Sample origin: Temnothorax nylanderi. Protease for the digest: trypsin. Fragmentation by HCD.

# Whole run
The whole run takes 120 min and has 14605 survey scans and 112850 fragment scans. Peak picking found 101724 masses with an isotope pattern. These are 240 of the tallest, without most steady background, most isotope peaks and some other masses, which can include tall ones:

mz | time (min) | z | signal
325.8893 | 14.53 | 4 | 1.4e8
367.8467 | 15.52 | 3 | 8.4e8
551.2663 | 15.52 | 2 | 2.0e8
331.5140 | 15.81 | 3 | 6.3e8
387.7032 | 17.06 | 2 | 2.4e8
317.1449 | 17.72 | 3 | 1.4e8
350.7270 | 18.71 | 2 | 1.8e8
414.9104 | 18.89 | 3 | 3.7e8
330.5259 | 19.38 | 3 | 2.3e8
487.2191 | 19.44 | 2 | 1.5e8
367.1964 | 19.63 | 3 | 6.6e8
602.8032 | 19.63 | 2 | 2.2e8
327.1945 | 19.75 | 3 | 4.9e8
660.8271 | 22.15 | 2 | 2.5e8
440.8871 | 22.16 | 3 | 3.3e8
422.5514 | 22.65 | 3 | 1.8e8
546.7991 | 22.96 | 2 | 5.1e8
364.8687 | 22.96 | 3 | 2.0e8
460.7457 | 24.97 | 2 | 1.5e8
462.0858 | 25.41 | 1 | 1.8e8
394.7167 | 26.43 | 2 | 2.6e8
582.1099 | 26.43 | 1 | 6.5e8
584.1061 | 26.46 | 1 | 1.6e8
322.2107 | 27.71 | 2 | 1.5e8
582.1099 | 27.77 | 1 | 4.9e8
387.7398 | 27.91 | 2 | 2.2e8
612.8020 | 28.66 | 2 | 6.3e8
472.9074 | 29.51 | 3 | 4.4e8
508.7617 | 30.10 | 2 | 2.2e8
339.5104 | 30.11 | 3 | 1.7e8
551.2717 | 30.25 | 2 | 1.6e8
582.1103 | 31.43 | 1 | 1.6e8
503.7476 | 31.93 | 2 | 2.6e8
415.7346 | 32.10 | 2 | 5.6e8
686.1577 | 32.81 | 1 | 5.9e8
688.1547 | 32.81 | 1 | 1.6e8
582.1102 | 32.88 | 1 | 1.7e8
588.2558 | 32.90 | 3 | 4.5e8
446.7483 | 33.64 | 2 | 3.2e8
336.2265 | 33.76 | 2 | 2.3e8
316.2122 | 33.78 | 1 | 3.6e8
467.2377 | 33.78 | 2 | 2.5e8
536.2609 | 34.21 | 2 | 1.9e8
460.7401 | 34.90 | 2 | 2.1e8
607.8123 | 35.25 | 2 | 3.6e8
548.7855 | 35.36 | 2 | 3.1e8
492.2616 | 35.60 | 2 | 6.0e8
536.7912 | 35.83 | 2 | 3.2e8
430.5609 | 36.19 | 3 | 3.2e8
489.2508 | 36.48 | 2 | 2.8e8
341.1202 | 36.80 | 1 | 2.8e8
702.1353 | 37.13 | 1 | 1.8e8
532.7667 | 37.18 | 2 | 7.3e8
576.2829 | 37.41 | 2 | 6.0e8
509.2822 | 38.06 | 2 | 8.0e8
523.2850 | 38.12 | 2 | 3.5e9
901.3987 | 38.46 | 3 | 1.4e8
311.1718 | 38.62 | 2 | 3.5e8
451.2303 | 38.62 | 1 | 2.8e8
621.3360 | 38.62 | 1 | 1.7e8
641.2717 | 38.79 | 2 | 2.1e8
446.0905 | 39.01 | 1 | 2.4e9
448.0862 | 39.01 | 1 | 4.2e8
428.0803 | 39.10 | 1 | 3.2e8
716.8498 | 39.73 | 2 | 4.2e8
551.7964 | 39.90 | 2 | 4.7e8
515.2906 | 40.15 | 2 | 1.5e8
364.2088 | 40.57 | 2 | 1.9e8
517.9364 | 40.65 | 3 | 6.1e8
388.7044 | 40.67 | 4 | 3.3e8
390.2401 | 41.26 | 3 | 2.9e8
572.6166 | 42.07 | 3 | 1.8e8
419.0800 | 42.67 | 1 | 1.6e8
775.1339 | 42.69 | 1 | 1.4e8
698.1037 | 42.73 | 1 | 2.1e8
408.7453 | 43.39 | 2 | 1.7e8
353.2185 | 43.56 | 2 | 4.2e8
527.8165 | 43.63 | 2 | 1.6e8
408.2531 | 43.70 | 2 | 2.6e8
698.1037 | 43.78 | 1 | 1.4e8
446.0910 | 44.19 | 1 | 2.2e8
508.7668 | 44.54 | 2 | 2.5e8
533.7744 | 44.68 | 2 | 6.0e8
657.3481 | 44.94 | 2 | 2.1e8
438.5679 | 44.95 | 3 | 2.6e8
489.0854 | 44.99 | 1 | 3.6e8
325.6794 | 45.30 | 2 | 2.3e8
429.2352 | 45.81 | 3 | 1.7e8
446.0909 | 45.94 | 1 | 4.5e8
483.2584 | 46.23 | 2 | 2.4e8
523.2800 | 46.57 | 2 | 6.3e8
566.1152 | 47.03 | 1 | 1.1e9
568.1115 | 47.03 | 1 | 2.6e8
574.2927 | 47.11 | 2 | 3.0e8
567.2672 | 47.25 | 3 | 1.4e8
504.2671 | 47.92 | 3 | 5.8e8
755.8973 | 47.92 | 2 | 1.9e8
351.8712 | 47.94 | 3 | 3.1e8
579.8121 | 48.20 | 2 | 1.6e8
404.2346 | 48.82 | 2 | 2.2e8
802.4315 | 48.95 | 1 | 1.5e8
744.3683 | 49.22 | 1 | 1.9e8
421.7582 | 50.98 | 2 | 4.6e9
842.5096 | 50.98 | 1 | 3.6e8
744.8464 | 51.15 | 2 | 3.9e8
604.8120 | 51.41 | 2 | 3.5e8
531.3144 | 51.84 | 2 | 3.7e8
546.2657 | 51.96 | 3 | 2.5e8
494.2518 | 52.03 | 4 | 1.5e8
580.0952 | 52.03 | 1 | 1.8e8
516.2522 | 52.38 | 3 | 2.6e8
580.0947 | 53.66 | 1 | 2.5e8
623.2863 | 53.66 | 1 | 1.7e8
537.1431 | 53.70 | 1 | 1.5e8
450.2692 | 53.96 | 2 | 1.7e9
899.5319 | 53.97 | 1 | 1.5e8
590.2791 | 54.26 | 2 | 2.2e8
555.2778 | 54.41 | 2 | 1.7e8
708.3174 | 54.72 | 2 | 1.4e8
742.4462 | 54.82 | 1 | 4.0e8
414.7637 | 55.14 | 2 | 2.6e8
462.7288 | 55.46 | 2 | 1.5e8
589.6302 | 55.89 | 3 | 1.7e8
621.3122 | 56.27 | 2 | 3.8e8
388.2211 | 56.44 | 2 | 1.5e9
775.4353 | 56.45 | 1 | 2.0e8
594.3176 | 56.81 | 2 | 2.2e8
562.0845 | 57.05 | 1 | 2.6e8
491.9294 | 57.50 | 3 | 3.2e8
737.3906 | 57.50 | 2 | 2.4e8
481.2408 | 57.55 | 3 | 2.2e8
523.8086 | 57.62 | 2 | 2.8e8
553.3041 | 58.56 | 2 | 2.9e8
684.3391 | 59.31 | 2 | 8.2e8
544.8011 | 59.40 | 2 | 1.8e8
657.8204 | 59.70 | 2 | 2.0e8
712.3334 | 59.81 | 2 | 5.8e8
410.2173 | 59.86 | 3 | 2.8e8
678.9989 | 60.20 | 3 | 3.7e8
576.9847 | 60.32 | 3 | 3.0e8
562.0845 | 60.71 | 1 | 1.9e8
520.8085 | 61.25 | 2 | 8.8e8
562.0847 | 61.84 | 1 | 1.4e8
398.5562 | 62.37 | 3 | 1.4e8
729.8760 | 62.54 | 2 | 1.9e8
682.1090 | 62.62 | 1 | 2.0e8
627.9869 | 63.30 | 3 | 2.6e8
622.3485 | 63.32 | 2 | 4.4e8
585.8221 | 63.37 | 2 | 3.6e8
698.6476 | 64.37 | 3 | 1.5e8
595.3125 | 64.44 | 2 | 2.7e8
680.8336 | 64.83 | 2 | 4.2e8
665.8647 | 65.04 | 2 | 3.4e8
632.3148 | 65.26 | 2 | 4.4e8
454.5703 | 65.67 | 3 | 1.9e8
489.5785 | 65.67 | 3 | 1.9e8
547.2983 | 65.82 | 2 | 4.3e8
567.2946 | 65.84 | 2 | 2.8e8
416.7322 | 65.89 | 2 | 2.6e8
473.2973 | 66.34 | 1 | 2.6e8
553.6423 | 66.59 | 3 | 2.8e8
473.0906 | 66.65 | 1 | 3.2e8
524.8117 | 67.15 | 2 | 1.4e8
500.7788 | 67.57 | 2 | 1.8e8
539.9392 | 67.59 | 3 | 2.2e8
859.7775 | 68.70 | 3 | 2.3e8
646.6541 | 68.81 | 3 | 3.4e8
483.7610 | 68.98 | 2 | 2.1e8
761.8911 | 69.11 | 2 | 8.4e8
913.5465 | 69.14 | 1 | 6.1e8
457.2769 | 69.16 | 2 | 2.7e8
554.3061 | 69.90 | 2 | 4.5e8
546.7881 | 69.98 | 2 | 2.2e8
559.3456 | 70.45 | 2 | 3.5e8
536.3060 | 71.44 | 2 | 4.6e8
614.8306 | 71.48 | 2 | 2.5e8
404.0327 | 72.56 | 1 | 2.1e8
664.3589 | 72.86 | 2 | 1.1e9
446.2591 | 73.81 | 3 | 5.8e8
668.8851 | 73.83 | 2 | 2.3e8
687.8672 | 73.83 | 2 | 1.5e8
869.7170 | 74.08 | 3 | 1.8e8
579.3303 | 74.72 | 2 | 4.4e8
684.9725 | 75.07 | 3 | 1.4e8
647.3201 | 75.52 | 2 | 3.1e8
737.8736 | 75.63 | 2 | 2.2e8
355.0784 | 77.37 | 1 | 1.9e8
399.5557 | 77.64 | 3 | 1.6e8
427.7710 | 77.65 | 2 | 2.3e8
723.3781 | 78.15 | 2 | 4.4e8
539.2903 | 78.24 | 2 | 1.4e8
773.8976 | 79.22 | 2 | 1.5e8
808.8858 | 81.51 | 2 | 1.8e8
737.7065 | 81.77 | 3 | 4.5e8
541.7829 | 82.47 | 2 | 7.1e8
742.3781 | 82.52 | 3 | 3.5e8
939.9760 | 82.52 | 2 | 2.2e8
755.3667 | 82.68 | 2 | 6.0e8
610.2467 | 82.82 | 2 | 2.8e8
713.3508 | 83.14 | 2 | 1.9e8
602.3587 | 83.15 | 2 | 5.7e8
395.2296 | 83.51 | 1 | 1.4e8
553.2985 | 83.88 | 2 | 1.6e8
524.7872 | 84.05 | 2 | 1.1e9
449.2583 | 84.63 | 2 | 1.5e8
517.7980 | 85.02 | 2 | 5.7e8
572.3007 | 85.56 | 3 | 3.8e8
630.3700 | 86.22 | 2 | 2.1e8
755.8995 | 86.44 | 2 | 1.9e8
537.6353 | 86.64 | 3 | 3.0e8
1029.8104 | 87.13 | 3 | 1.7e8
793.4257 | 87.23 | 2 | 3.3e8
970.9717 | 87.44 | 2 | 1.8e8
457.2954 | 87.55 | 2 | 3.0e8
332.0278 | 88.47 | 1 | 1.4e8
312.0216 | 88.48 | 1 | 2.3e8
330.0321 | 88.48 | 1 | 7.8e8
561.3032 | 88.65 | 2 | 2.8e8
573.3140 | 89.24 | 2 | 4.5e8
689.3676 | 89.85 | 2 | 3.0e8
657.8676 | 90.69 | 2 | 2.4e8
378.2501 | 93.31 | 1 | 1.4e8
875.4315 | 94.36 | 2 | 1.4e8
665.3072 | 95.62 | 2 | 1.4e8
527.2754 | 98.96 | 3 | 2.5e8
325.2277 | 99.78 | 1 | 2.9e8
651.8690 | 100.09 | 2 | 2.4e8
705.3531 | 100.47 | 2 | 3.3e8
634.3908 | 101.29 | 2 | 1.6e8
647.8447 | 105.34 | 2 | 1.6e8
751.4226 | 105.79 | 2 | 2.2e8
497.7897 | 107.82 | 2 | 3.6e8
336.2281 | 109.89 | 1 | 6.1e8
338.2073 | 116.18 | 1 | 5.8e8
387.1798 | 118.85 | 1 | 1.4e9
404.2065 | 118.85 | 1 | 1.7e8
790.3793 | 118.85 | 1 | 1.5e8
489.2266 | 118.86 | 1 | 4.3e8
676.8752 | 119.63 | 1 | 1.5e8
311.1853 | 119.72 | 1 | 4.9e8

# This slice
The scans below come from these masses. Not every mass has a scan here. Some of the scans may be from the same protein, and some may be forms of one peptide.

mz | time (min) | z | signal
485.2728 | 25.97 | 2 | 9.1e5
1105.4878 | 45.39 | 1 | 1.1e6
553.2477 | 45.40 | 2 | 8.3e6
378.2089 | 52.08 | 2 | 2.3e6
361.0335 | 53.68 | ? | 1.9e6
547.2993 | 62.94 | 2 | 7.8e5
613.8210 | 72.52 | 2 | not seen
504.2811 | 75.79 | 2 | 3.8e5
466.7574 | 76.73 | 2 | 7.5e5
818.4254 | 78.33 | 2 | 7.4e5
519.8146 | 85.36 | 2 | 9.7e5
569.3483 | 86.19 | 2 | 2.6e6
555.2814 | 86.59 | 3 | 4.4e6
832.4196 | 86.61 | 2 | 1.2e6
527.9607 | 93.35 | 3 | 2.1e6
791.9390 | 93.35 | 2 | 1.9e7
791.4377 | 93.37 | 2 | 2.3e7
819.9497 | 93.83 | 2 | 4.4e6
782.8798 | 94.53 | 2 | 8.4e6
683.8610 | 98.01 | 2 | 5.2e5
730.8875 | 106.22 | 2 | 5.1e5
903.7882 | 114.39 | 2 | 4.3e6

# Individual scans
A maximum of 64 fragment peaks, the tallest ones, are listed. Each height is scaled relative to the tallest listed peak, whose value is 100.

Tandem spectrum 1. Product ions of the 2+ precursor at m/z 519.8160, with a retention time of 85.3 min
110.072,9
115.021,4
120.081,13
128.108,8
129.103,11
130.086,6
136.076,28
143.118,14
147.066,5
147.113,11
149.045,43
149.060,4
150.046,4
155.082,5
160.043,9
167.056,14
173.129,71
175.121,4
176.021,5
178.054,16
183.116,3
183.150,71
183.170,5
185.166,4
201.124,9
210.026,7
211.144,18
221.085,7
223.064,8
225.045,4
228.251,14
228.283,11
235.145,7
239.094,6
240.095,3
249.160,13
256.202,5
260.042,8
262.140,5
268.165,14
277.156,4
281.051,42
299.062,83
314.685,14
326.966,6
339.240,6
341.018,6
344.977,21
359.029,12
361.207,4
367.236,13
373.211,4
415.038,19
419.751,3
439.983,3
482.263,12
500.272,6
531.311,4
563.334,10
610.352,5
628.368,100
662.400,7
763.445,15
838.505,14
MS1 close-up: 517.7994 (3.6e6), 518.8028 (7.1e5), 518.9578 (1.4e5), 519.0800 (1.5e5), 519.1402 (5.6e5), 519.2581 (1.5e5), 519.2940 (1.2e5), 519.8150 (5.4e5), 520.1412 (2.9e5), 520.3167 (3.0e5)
Sequence: SIPIPGLVDK - high, 99%
Peaks accounted for:
- y1-H2O, 129.103
- y1-NH3, 130.086
- y1, 147.113
- a2, 173.129
- b2-H2O, 183.116
- b2, 201.124
- y2, 262.140
- int(IPG), 268.165
- y6^2, 314.685
- y3, 361.207
- int(PGLV), 367.236
- y8^2, 419.751
- int(PGLVD), 482.263
- y5, 531.311
- y6-H2O, 610.352
- y6, 628.368
- y8, 838.505

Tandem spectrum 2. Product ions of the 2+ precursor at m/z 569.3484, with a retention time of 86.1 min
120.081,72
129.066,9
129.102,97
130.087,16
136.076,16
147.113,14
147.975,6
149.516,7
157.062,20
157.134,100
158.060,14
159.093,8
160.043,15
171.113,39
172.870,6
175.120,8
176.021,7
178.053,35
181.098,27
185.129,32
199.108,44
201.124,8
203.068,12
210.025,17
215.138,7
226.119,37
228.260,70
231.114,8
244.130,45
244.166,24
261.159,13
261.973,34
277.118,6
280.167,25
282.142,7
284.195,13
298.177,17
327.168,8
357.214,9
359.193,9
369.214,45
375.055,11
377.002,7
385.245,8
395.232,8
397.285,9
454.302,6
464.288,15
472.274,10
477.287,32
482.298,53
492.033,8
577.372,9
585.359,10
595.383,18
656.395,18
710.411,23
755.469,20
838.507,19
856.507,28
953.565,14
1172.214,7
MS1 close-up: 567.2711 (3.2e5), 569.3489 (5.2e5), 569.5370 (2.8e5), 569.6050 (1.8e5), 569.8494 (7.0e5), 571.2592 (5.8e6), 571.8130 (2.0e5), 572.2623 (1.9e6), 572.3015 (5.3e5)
Sequence: ALPTVALIDKP - high, 99%
Peaks accounted for:
- a2, 157.134
- b2, 185.129
- y2, 244.166
- int(PTV-H2O), 280.167
- int(VAL), 284.195
- int(PTV), 298.177
- int(IDK), 357.214
- y3, 359.193
- int(PTVA), 369.214
- int(TVAL), 385.245
- a5, 454.302
- b5-H2O, 464.288
- y4, 472.274
- y9^2, 477.287
- b5, 482.298
- y5, 585.359
- int(PTVALI), 595.383
- y6, 656.395
- y7, 755.469
- y8-H2O, 838.507
- y8, 856.507
- y9, 953.565

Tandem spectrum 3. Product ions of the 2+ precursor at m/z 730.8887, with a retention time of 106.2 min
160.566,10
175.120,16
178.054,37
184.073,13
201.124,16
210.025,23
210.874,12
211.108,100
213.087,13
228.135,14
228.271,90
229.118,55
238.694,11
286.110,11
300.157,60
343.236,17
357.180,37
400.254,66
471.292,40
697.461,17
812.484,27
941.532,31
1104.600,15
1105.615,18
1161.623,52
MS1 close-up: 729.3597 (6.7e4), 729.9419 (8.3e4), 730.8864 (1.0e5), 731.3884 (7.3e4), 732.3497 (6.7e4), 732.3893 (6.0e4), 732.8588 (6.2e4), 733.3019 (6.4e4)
Sequence: (+42.01)-SVAGYEDLLAGPVK - high, 99%
Peaks accounted for:
- a2, 201.124
- b2-H2O, 211.108
- int(VAG), 228.135
- b2, 229.118
- b3, 300.157
- y3, 343.236
- b4, 357.180
- y4, 400.254
- y5, 471.292
- y7, 697.461
- y8, 812.484
- y9, 941.532
- y10, 1104.600
- y11, 1161.623

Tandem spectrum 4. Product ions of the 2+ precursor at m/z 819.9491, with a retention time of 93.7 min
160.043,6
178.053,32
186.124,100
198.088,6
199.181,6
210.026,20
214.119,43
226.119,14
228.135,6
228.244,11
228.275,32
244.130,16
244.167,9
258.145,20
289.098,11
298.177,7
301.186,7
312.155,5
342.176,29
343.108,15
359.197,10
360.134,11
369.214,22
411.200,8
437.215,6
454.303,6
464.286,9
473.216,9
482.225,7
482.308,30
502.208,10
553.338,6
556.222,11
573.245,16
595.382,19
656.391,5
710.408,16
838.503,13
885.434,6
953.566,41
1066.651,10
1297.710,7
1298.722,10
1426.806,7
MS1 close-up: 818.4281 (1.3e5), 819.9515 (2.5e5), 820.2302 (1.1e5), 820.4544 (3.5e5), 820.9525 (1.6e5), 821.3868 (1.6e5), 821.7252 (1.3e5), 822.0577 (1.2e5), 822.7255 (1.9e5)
Compared with scan 2, this peptide measures about 501.20 Da heavier. Shared peaks include that scan's y2, y3, y6 and y9.
Sequence: (+57.02)-GVQC(+57.02)ALPTVALIDKP - medium, 75%
Peaks accounted for:
- a2, 186.124
- b2, 214.119
- int(VQ), 228.135
- int(DK), 244.130
- y2, 244.167
- int(QC(+57.02)), 289.098
- int(PTV), 298.177
- b3, 342.176
- y3, 359.197
- int(QC(+57.02)A), 360.134
- int(PTVA), 369.214
- int(QC(+57.02)AL), 473.216
- b4, 502.208
- b5-NH3, 556.222
- b5, 573.245
- int(PTVALI), 595.382
- y6, 656.391
- y8-H2O, 838.503
- y9, 953.566
- y10, 1066.651
- y12, 1297.710
- y12 isotope, 1298.722

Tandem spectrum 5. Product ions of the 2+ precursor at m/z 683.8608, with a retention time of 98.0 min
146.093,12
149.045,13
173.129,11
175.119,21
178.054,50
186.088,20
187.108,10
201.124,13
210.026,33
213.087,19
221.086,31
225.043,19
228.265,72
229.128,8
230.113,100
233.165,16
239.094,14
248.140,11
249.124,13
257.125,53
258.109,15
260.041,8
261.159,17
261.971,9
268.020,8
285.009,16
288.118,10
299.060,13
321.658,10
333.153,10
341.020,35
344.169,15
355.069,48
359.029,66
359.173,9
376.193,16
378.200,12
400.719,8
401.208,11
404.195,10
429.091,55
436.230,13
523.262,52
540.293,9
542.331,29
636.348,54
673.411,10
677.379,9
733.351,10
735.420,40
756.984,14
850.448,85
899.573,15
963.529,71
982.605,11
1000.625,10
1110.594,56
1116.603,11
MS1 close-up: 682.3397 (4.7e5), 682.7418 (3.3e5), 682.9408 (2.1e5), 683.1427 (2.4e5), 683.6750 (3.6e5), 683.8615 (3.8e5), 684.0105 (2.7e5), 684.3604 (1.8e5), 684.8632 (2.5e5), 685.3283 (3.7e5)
Sequence: AGQFLDVISFNR - high, 99%
Peaks accounted for:
- y1, 175.119
- a3, 229.128
- b3, 257.125
- b4, 404.195
- y3, 436.230
- y4, 523.262
- y5, 636.348
- y6, 735.420
- y7, 850.448
- y8, 963.529
- y9, 1110.594

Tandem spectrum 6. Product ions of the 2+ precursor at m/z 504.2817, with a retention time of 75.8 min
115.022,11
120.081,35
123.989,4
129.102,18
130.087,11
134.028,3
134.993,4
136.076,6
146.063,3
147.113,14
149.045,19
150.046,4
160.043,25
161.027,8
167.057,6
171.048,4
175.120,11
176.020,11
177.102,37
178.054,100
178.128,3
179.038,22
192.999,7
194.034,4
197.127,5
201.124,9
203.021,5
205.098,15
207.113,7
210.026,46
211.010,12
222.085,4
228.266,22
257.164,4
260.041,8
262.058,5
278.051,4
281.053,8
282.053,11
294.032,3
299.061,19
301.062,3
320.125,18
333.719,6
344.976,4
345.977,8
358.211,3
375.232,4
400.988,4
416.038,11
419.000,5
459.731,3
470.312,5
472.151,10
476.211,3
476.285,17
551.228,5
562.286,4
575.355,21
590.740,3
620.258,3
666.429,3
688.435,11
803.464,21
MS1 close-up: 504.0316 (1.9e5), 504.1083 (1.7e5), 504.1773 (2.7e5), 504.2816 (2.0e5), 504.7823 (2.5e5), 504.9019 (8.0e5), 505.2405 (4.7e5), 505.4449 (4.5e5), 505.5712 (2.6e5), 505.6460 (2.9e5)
Sequence: GFDLVTTVR - high, 99%
Peaks accounted for:
- immonium F, 120.081
- y1, 175.120
- a2, 177.102
- b2, 205.098
- y2-NH3, 257.164
- b3, 320.125
- y3-NH3, 358.211
- y3, 375.232
- y4, 476.285
- y5, 575.355
- y6, 688.435
- y7, 803.464

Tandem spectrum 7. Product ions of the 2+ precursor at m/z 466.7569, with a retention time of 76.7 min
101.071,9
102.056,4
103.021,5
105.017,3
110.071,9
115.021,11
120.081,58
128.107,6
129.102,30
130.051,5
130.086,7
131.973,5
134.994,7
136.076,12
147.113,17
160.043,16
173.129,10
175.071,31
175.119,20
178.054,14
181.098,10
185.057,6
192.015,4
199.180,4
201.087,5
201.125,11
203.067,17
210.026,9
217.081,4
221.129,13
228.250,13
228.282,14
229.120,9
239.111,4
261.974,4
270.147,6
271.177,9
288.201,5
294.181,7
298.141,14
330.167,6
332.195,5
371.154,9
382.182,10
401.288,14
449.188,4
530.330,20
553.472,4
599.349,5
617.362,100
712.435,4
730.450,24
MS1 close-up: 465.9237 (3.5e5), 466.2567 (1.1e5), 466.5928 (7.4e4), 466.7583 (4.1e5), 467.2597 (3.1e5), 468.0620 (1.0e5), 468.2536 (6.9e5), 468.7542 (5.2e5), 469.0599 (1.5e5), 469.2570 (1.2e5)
Sequence: DSLSELIR - high, 99%
Peaks accounted for:
- immonium E, 102.056
- int(SL-CO), 173.129
- a2, 175.071
- y1, 175.119
- b2-H2O, 185.057
- int(SL), 201.125
- b2, 203.067
- int(SE), 217.081
- y2-NH3, 271.177
- y2, 288.201
- b3-H2O, 298.141
- int(LSE), 330.167
- y3, 401.288
- y4, 530.330
- y5-H2O, 599.349
- y5, 617.362
- y6-H2O, 712.435
- y6, 730.450

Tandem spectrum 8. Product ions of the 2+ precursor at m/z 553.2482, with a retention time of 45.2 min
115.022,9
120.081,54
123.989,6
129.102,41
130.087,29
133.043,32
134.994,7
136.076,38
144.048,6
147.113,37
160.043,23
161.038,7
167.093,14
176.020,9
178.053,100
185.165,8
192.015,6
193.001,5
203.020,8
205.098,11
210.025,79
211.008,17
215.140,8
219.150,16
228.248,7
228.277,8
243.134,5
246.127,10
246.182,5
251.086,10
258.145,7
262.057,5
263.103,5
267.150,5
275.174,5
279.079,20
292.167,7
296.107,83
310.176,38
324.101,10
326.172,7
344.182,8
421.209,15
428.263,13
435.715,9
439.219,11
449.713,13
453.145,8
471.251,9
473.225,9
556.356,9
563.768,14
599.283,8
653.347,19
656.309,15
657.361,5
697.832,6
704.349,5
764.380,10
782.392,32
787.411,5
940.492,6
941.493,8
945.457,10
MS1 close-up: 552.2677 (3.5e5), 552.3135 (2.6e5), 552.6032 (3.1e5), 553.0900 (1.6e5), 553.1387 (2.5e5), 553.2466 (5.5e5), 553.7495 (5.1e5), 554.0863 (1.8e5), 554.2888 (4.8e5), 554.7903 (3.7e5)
Sequence: C(+57.02)YETLEYK - high, 99%
Peaks accounted for:
- y1-H2O, 129.102
- y1-NH3, 130.087
- a1, 133.043
- immonium Y, 136.076
- y1, 147.113
- y2-H2O, 292.167
- a2, 296.107
- y2, 310.176
- b2, 324.101
- int(ETL-H2O), 326.172
- int(ETL), 344.182
- y3-H2O, 421.209
- y3, 439.219
- b3, 453.145
- int(ETLE), 473.225
- y5, 653.347
- y6-H2O, 764.380
- y6, 782.392
- y7, 945.457

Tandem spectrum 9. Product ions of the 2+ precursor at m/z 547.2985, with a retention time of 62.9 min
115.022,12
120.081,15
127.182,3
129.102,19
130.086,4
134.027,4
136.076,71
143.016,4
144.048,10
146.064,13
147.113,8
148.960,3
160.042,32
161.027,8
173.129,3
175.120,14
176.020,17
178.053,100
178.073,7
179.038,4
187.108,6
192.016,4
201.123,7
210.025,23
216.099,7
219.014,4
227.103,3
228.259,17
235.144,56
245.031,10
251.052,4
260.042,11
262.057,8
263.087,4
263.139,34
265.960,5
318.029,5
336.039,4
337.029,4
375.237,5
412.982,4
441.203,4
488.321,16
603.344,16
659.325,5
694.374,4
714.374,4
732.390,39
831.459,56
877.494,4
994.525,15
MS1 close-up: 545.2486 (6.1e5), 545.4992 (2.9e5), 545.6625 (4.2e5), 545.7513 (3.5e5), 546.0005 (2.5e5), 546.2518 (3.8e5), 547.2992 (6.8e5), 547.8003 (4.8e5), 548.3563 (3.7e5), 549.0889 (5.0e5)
Sequence: VYVEDITVR - high, 99%
Peaks accounted for:
- immonium Y, 136.076
- int(TV-CO), 173.129
- y1, 175.120
- int(TV), 201.123
- a2, 235.144
- b2, 263.139
- y3, 375.237
- y4, 488.321
- y5, 603.344
- y6-H2O, 714.374
- y6, 732.390
- y7, 831.459
- y8, 994.525

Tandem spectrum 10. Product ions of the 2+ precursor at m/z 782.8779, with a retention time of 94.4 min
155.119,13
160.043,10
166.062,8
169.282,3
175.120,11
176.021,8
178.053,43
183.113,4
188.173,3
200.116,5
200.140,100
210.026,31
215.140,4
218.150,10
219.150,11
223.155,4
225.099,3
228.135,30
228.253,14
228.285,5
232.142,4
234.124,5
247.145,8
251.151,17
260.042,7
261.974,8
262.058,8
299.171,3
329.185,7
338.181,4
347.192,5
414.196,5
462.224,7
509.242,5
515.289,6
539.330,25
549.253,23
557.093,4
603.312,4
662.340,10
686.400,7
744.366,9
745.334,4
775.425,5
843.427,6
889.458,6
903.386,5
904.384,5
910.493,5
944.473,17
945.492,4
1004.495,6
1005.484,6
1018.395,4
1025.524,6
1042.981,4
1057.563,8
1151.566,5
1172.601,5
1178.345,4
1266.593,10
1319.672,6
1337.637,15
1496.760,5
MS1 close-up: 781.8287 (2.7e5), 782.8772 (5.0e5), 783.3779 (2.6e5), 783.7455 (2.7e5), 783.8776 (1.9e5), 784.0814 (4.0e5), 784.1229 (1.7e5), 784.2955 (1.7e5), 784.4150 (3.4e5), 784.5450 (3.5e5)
Sequence: (+57.02)-GLADFDNLISDEAK - medium, 70%
Peaks accounted for:
- a2, 200.140
- y2, 218.150
- b2, 228.135
- b3, 299.171
- y3-H2O, 329.185
- y3, 347.192
- b4, 414.196
- y4, 462.224
- y5, 549.253
- y6, 662.340
- y7, 775.425
- y8, 889.458
- y9, 1004.495
- y10, 1151.566
- y11, 1266.593
- y12, 1337.637

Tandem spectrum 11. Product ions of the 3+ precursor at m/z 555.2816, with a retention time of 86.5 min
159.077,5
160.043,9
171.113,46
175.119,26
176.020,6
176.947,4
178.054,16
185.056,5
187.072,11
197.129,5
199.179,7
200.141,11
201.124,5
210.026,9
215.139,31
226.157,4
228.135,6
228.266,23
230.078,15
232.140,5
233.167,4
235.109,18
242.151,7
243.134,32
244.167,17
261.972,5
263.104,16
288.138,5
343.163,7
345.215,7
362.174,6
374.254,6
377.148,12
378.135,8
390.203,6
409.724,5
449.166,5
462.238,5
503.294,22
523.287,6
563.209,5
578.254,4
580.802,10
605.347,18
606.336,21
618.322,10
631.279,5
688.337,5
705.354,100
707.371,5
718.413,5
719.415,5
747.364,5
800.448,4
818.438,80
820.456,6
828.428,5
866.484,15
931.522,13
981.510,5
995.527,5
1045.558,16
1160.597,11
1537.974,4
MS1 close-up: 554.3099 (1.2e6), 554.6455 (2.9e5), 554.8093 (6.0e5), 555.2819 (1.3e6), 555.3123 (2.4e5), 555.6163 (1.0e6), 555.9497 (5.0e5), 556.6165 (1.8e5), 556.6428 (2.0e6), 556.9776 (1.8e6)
Sequence: GLADFDNLISDEAKR - high, 99%
Peaks accounted for:
- int(AD-CO), 159.077
- b2, 171.113
- y1, 175.119
- int(AD), 187.072
- int(AK), 200.141
- int(IS), 201.124
- int(NL), 228.135
- int(DN), 230.078
- int(DF-CO), 235.109
- b3, 242.151
- int(DF), 263.104
- int(DNL), 343.163
- y3, 374.254
- int(FDN), 377.148
- y7^2, 409.724
- int(ADFD), 449.166
- y4, 503.294
- y9^2, 523.287
- y10^2, 580.802
- y5, 618.322
- y6, 705.354
- y13^2, 747.364
- y7, 818.438
- y8, 931.522
- y9, 1045.558
- y10, 1160.597

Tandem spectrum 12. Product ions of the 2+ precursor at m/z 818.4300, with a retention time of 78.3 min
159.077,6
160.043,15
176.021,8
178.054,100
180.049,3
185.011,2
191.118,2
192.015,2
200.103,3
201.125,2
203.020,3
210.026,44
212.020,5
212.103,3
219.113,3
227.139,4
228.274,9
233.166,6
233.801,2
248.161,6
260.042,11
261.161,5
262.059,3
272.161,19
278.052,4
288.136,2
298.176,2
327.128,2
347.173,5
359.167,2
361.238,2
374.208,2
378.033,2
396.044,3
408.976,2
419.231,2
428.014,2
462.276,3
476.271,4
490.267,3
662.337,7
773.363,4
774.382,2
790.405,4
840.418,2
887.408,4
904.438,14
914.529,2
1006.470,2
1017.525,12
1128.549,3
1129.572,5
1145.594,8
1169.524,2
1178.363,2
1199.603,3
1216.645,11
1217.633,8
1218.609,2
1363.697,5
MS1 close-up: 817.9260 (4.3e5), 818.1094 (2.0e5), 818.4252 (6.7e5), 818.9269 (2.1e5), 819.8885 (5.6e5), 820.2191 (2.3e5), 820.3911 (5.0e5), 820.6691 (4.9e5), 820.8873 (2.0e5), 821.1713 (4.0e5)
Sequence: SALFAQINQGEDITK selected as M+1 - high, 99%
Peaks accounted for:
- b2, 159.077
- y2, 248.161
- b3, 272.161
- int(FAQ), 347.173
- b4, 419.231
- a5, 462.276
- y4, 476.271
- b5, 490.267
- y6, 662.337
- y7-NH3, 773.363
- y7, 790.405
- y8-NH3, 887.408
- y8, 904.438
- y9, 1017.525
- y10-NH3, 1128.549
- y10, 1145.594
- y11-NH3, 1199.603
- y12, 1363.697

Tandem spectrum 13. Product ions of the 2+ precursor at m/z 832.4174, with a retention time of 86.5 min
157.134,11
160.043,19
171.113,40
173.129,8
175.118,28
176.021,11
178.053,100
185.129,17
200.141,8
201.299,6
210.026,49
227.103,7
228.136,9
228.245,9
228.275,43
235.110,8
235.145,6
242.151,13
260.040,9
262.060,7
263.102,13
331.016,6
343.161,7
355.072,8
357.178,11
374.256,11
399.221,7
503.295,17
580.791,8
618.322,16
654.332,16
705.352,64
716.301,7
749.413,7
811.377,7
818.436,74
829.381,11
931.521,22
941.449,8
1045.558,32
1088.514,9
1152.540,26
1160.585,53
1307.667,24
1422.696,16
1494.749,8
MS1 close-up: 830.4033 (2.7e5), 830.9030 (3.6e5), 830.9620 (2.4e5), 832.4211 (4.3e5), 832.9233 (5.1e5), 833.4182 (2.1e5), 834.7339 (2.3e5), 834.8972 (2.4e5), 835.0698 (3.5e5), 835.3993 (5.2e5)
The same neutral mass as scan 11, in a different charge state and at about the same time. The peaks in common include scan 11's y4, y5, y6, y7, y8, y9, y10 and y10^2.
Sequence: GLADFDNLISDEAKR - high, 99%
Peaks accounted for:
- int(LA-CO), 157.134
- b2, 171.113
- y1, 175.118
- int(LA), 185.129
- int(AK), 200.141
- int(NL), 228.136
- int(DF-CO), 235.110
- b3, 242.151
- int(DF), 263.102
- int(DNL), 343.161
- b4, 357.178
- y3, 374.256
- y4, 503.295
- y10^2, 580.791
- y5, 618.322
- y11^2, 654.332
- y6, 705.352
- b7-NH3, 716.301
- y7, 818.436
- b8-NH3, 829.381
- y8, 931.521
- y9, 1045.558
- y10, 1160.585
- y11, 1307.667
- y12, 1422.696

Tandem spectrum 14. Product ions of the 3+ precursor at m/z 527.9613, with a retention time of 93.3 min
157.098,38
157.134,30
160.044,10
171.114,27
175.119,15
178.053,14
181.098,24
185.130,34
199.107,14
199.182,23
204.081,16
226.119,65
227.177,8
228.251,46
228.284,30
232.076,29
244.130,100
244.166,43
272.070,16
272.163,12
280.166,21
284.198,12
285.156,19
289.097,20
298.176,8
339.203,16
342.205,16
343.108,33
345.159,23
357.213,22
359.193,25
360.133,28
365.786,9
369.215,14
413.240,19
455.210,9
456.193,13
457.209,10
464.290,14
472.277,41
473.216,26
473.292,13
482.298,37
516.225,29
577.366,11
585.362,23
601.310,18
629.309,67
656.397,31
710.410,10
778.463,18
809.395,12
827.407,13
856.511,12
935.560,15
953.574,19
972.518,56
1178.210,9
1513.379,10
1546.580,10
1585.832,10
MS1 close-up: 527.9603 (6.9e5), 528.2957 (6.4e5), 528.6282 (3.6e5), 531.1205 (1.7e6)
Compared with scan 2, the neutral mass is about 444.18 Da heavier. The peaks in common include scan 2's y2, y3, y4, y5, y6, y8 and y9. Moved by the same mass: that scan's b2 to 629.309 (b6 here).
Sequence: GVQC(+57.02)ALPTVALIDKP - high, 99%
Peaks accounted for:
- b2, 157.098
- y2, 244.166
- int(TVA), 272.163
- int(PTV-H2O), 280.166
- int(VAL), 284.198
- b3, 285.156
- int(PTV), 298.176
- int(LID), 342.205
- int(C(+57.02)AL), 345.159
- int(IDK), 357.213
- y3, 359.193
- int(QC(+57.02)A), 360.133
- int(PTVA), 369.215
- int(ALID), 413.240
- y4, 472.277
- int(QC(+57.02)AL), 473.216
- int(PTVAL), 482.298
- b5, 516.225
- y5, 585.362
- a6, 601.310
- b6, 629.309
- y6, 656.397
- b8-H2O, 809.395
- b8, 827.407
- y8, 856.511
- y9-H2O, 935.560
- y9, 953.574

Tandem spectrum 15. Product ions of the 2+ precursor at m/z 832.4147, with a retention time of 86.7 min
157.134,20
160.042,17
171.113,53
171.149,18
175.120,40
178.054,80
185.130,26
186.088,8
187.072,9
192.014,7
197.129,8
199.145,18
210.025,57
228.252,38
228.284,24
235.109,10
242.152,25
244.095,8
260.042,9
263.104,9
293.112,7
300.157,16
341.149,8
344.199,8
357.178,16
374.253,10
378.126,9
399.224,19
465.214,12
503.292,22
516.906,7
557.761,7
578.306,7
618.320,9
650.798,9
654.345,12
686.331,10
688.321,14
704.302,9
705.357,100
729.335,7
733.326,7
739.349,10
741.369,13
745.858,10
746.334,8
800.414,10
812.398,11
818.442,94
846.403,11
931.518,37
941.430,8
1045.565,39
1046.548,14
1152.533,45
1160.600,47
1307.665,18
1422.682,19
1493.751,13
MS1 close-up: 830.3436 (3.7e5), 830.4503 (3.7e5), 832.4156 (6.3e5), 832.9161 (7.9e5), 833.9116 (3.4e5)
The same precursor as scan 13 and at about the same time. Recurring here: scan 13's y6, y7, y8, y9, y10, y11, y11^2 and y12.
Sequence: GLADFDNLISDEAKR - fairly high, 90%
Peaks accounted for:
- int(LA-CO), 157.134
- b2, 171.113
- y1, 175.120
- int(LA), 185.130
- int(AD), 187.072
- int(DF-CO), 235.109
- b3, 242.152
- int(DF), 263.104
- int(LAD), 300.157
- b4, 357.178
- y3, 374.253
- y4, 503.292
- y5, 618.320
- y11^2, 654.345
- y6-NH3, 688.321
- y6, 705.357
- b7, 733.326
- y7-H2O, 800.414
- y7, 818.442
- b8, 846.403
- y8, 931.518
- y9, 1045.565
- y10, 1160.600
- y11, 1307.665
- y12, 1422.682
- y13, 1493.751

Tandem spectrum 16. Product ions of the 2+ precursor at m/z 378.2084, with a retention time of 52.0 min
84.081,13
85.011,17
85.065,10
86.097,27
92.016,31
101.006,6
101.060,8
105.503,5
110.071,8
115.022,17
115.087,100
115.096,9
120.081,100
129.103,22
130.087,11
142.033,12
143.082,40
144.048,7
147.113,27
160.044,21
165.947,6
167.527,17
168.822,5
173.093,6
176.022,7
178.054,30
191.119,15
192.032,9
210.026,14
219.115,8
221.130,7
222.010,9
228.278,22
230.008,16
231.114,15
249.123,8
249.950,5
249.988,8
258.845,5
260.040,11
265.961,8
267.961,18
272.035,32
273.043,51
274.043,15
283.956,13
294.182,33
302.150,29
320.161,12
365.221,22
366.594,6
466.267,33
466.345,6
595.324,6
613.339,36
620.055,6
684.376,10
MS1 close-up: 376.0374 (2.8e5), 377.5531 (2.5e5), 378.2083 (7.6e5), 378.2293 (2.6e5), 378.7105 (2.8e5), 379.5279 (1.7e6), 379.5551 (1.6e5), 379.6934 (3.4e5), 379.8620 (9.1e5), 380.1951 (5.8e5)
Sequence: AAFTAFK - high, 99%
Peaks accounted for:
- immonium K-NH3, 84.081
- a2, 115.087
- immonium F, 120.081
- y1-H2O, 129.103
- y1-NH3, 130.087
- b2, 143.082
- y1, 147.113
- y2, 294.182
- int(AFT-H2O), 302.150
- int(AFT), 320.161
- y3, 365.221
- y4, 466.267
- y5-H2O, 595.324
- y5, 613.339
- y6, 684.376

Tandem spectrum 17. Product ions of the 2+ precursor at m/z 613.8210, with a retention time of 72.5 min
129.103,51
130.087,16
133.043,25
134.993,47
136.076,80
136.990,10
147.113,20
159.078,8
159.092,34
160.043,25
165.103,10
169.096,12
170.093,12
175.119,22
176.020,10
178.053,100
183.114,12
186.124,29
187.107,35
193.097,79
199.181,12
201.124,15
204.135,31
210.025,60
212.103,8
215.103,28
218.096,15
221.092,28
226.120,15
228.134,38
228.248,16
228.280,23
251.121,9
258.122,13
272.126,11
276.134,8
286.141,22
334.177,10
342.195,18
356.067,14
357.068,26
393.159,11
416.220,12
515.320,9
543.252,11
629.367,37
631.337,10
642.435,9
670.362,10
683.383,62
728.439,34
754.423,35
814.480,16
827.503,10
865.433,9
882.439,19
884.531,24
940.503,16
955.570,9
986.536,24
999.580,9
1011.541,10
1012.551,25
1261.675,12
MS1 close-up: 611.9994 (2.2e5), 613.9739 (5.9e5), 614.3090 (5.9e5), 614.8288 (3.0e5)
Sequence: DVAWAPAVGPSR selected as M+1 - high, 99%
Peaks accounted for:
- immonium W, 159.092
- y1, 175.119
- a2, 187.107
- b2, 215.103
- int(AVG), 228.134
- b3, 286.141
- y7^2, 342.195
- y4, 416.220
- b5, 543.252
- y7, 683.383
- y8, 754.423
- y9, 940.503
- y10, 1011.541
- y10 isotope, 1012.551

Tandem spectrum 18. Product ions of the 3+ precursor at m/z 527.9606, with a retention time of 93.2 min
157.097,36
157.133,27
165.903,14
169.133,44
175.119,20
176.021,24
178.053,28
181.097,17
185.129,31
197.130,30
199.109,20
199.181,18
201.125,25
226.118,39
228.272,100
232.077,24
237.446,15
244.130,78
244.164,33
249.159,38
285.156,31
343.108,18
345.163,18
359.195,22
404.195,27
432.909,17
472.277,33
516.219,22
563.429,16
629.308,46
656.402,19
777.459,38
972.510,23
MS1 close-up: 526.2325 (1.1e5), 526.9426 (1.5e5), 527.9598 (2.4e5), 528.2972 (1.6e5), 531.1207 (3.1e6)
Same precursor as scan 14 and at about the same time. Shared peaks include scan 14's b2, b3, b5, b6, y2, y3, y4 and y6.
Sequence: GVQC(+57.02)ALPTVALIDKP - high, 99%
Peaks accounted for:
- b2, 157.097
- y2, 244.164
- b3, 285.156
- y3, 359.195
- y4, 472.277
- b5, 516.219
- b6, 629.308
- y6, 656.402

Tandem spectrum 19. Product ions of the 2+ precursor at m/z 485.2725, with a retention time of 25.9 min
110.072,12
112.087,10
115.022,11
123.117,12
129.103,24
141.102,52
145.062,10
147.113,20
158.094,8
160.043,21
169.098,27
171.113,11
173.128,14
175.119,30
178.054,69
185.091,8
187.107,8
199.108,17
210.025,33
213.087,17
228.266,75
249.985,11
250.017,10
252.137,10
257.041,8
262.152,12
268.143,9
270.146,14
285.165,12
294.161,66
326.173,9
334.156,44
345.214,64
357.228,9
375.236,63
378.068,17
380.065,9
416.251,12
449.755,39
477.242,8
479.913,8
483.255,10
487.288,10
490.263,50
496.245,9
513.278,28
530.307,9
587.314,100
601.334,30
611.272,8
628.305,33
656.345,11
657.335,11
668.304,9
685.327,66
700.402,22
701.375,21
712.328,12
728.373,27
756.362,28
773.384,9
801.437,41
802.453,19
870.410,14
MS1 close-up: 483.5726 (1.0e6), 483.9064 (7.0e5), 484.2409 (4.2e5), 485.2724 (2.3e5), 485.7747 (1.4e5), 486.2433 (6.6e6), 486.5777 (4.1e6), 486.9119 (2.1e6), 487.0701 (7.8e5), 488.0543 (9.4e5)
Sequence: APTVNAAPTK - high, 99%
Peaks accounted for:
- y1-H2O, 129.103
- a2, 141.102
- y1, 147.113
- b2, 169.098
- b3-H2O, 252.137
- b3, 270.146
- y3, 345.214
- y4, 416.251
- y9^2, 449.755
- b5, 483.255
- y5, 487.288
- y6, 601.334
- y7, 700.402

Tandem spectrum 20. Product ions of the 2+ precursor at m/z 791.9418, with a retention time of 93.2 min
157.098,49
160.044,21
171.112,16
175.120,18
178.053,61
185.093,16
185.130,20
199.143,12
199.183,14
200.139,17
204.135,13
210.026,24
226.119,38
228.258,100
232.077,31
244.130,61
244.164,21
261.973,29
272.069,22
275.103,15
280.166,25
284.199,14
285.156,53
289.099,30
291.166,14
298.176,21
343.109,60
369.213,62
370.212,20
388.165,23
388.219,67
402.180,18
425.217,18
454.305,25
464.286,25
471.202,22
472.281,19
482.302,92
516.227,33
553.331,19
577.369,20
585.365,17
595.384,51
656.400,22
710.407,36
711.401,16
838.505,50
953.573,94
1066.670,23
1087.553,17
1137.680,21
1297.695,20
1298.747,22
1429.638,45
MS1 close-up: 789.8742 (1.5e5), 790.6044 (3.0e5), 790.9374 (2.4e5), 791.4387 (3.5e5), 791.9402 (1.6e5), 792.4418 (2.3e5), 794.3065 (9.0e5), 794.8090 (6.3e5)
Sequence: GVQC(+57.02)ALPTVALIDKP selected as M+1 - high, 99%
Peaks accounted for:
- b2, 157.098
- y2, 244.164
- int(PTV-H2O), 280.166
- int(VAL), 284.199
- b3, 285.156
- int(PTV), 298.176
- int(PTVA), 369.213
- int(VQC(+57.02)), 388.165
- y4, 472.281
- int(PTVAL), 482.302
- b5, 516.227
- y5, 585.365
- int(PTVALI), 595.384
- y6, 656.400
- y8-H2O, 838.505
- y9, 953.573
- y10, 1066.670
- y11, 1137.680
- y12, 1297.695

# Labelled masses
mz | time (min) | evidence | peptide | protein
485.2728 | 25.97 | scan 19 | APTVNAAPTK | Adenylyl cyclase-associated protein (A0A6J1PHQ3)
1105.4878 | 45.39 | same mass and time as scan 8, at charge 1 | C(+57.02)YETLEYK | Ant venom allergen Sol i 2/4 domain-containing protein (A0A4S2KN37)
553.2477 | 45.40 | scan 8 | C(+57.02)YETLEYK | Ant venom allergen Sol i 2/4 domain-containing protein (A0A4S2KN37)
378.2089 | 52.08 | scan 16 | AAFTAFK | ATP synthase subunit d, mitochondrial (A0A6J1Q9B0)
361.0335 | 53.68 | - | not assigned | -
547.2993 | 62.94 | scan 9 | VYVEDITVR | Beta-glucuronidase (A0A6J1R8Q9)
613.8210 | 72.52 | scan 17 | DVAWAPAVGPSR selected as M+1 | Protein SEC13 homolog (A0A6J1R2R1)
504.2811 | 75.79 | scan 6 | GFDLVTTVR | Beta-glucuronidase (A0A6J1R8Q9)
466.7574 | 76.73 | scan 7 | DSLSELIR | Beta-glucuronidase (A0A6J1R8Q9)
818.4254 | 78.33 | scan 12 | SALFAQINQGEDITK selected as M+1 | Adenylyl cyclase-associated protein (A0A6J1PHQ3)
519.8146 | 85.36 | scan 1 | SIPIPGLVDK | ATP synthase subunit d, mitochondrial (A0A6J1Q9B0)
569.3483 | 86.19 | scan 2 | ALPTVALIDKP | Ant venom allergen Sol i 2/4 domain-containing protein (A0A4S2KN37)
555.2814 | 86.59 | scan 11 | GLADFDNLISDEAKR | Ant venom allergen Sol i 2/4 domain-containing protein (A0A4S2KN37)
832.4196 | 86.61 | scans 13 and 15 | GLADFDNLISDEAKR | Ant venom allergen Sol i 2/4 domain-containing protein (A0A4S2KN37)
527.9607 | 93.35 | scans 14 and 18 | GVQC(+57.02)ALPTVALIDKP | Ant venom allergen Sol i 2/4 domain-containing protein (A0A4S2KN37)
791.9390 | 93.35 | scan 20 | GVQC(+57.02)ALPTVALIDKP selected as M+1 | Ant venom allergen Sol i 2/4 domain-containing protein (A0A4S2KN37)
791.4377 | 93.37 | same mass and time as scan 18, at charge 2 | GVQC(+57.02)ALPTVALIDKP | Ant venom allergen Sol i 2/4 domain-containing protein (A0A4S2KN37)
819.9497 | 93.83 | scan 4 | (+57.02)-GVQC(+57.02)ALPTVALIDKP (uncertain) | Ant venom allergen Sol i 2/4 domain-containing protein (A0A4S2KN37), if the peptide is right
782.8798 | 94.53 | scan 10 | (+57.02)-GLADFDNLISDEAK (uncertain) | Ant venom allergen Sol i 2/4 domain-containing protein (A0A4S2KN37), if the peptide is right
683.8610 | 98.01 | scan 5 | AGQFLDVISFNR | Beta-glucuronidase (A0A6J1R8Q9)
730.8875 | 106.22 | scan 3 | (+42.01)-SVAGYEDLLAGPVK | Adenylyl cyclase-associated protein (A0A6J1PHQ3)
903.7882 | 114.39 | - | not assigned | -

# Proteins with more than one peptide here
- Scans 1 and 16: 2 peptides of ATP synthase subunit d, mitochondrial (LOC112458197, A0A6J1Q9B0, Temnothorax curvispinosus). These scans cover residues 24-30 and 58-67 of its 169 residues.
- Scans 2, 8, 11, 13, 14, 15, 18 and 20: 4 peptides of Ant venom allergen Sol i 2/4 domain-containing protein (DBV15_11912, A0A4S2KN37, Temnothorax longispinosus). These scans cover residues 55-69, 79-86 and 99-113 of its 113 residues. Scans 4 and 10 may belong here too.
- Scans 3, 12 and 19: 3 peptides of Adenylyl cyclase-associated protein (LOC112452912, A0A6J1PHQ3, Temnothorax curvispinosus). These scans cover residues 499-512, 699-713 and 739-748 of its 915 residues.
- Scans 5, 6, 7 and 9: 4 peptides of Beta-glucuronidase (LOC112466924, A0A6J1R8Q9, Temnothorax curvispinosus). These scans cover residues 272-280, 409-417, 474-481 and 538-549 of its 702 residues.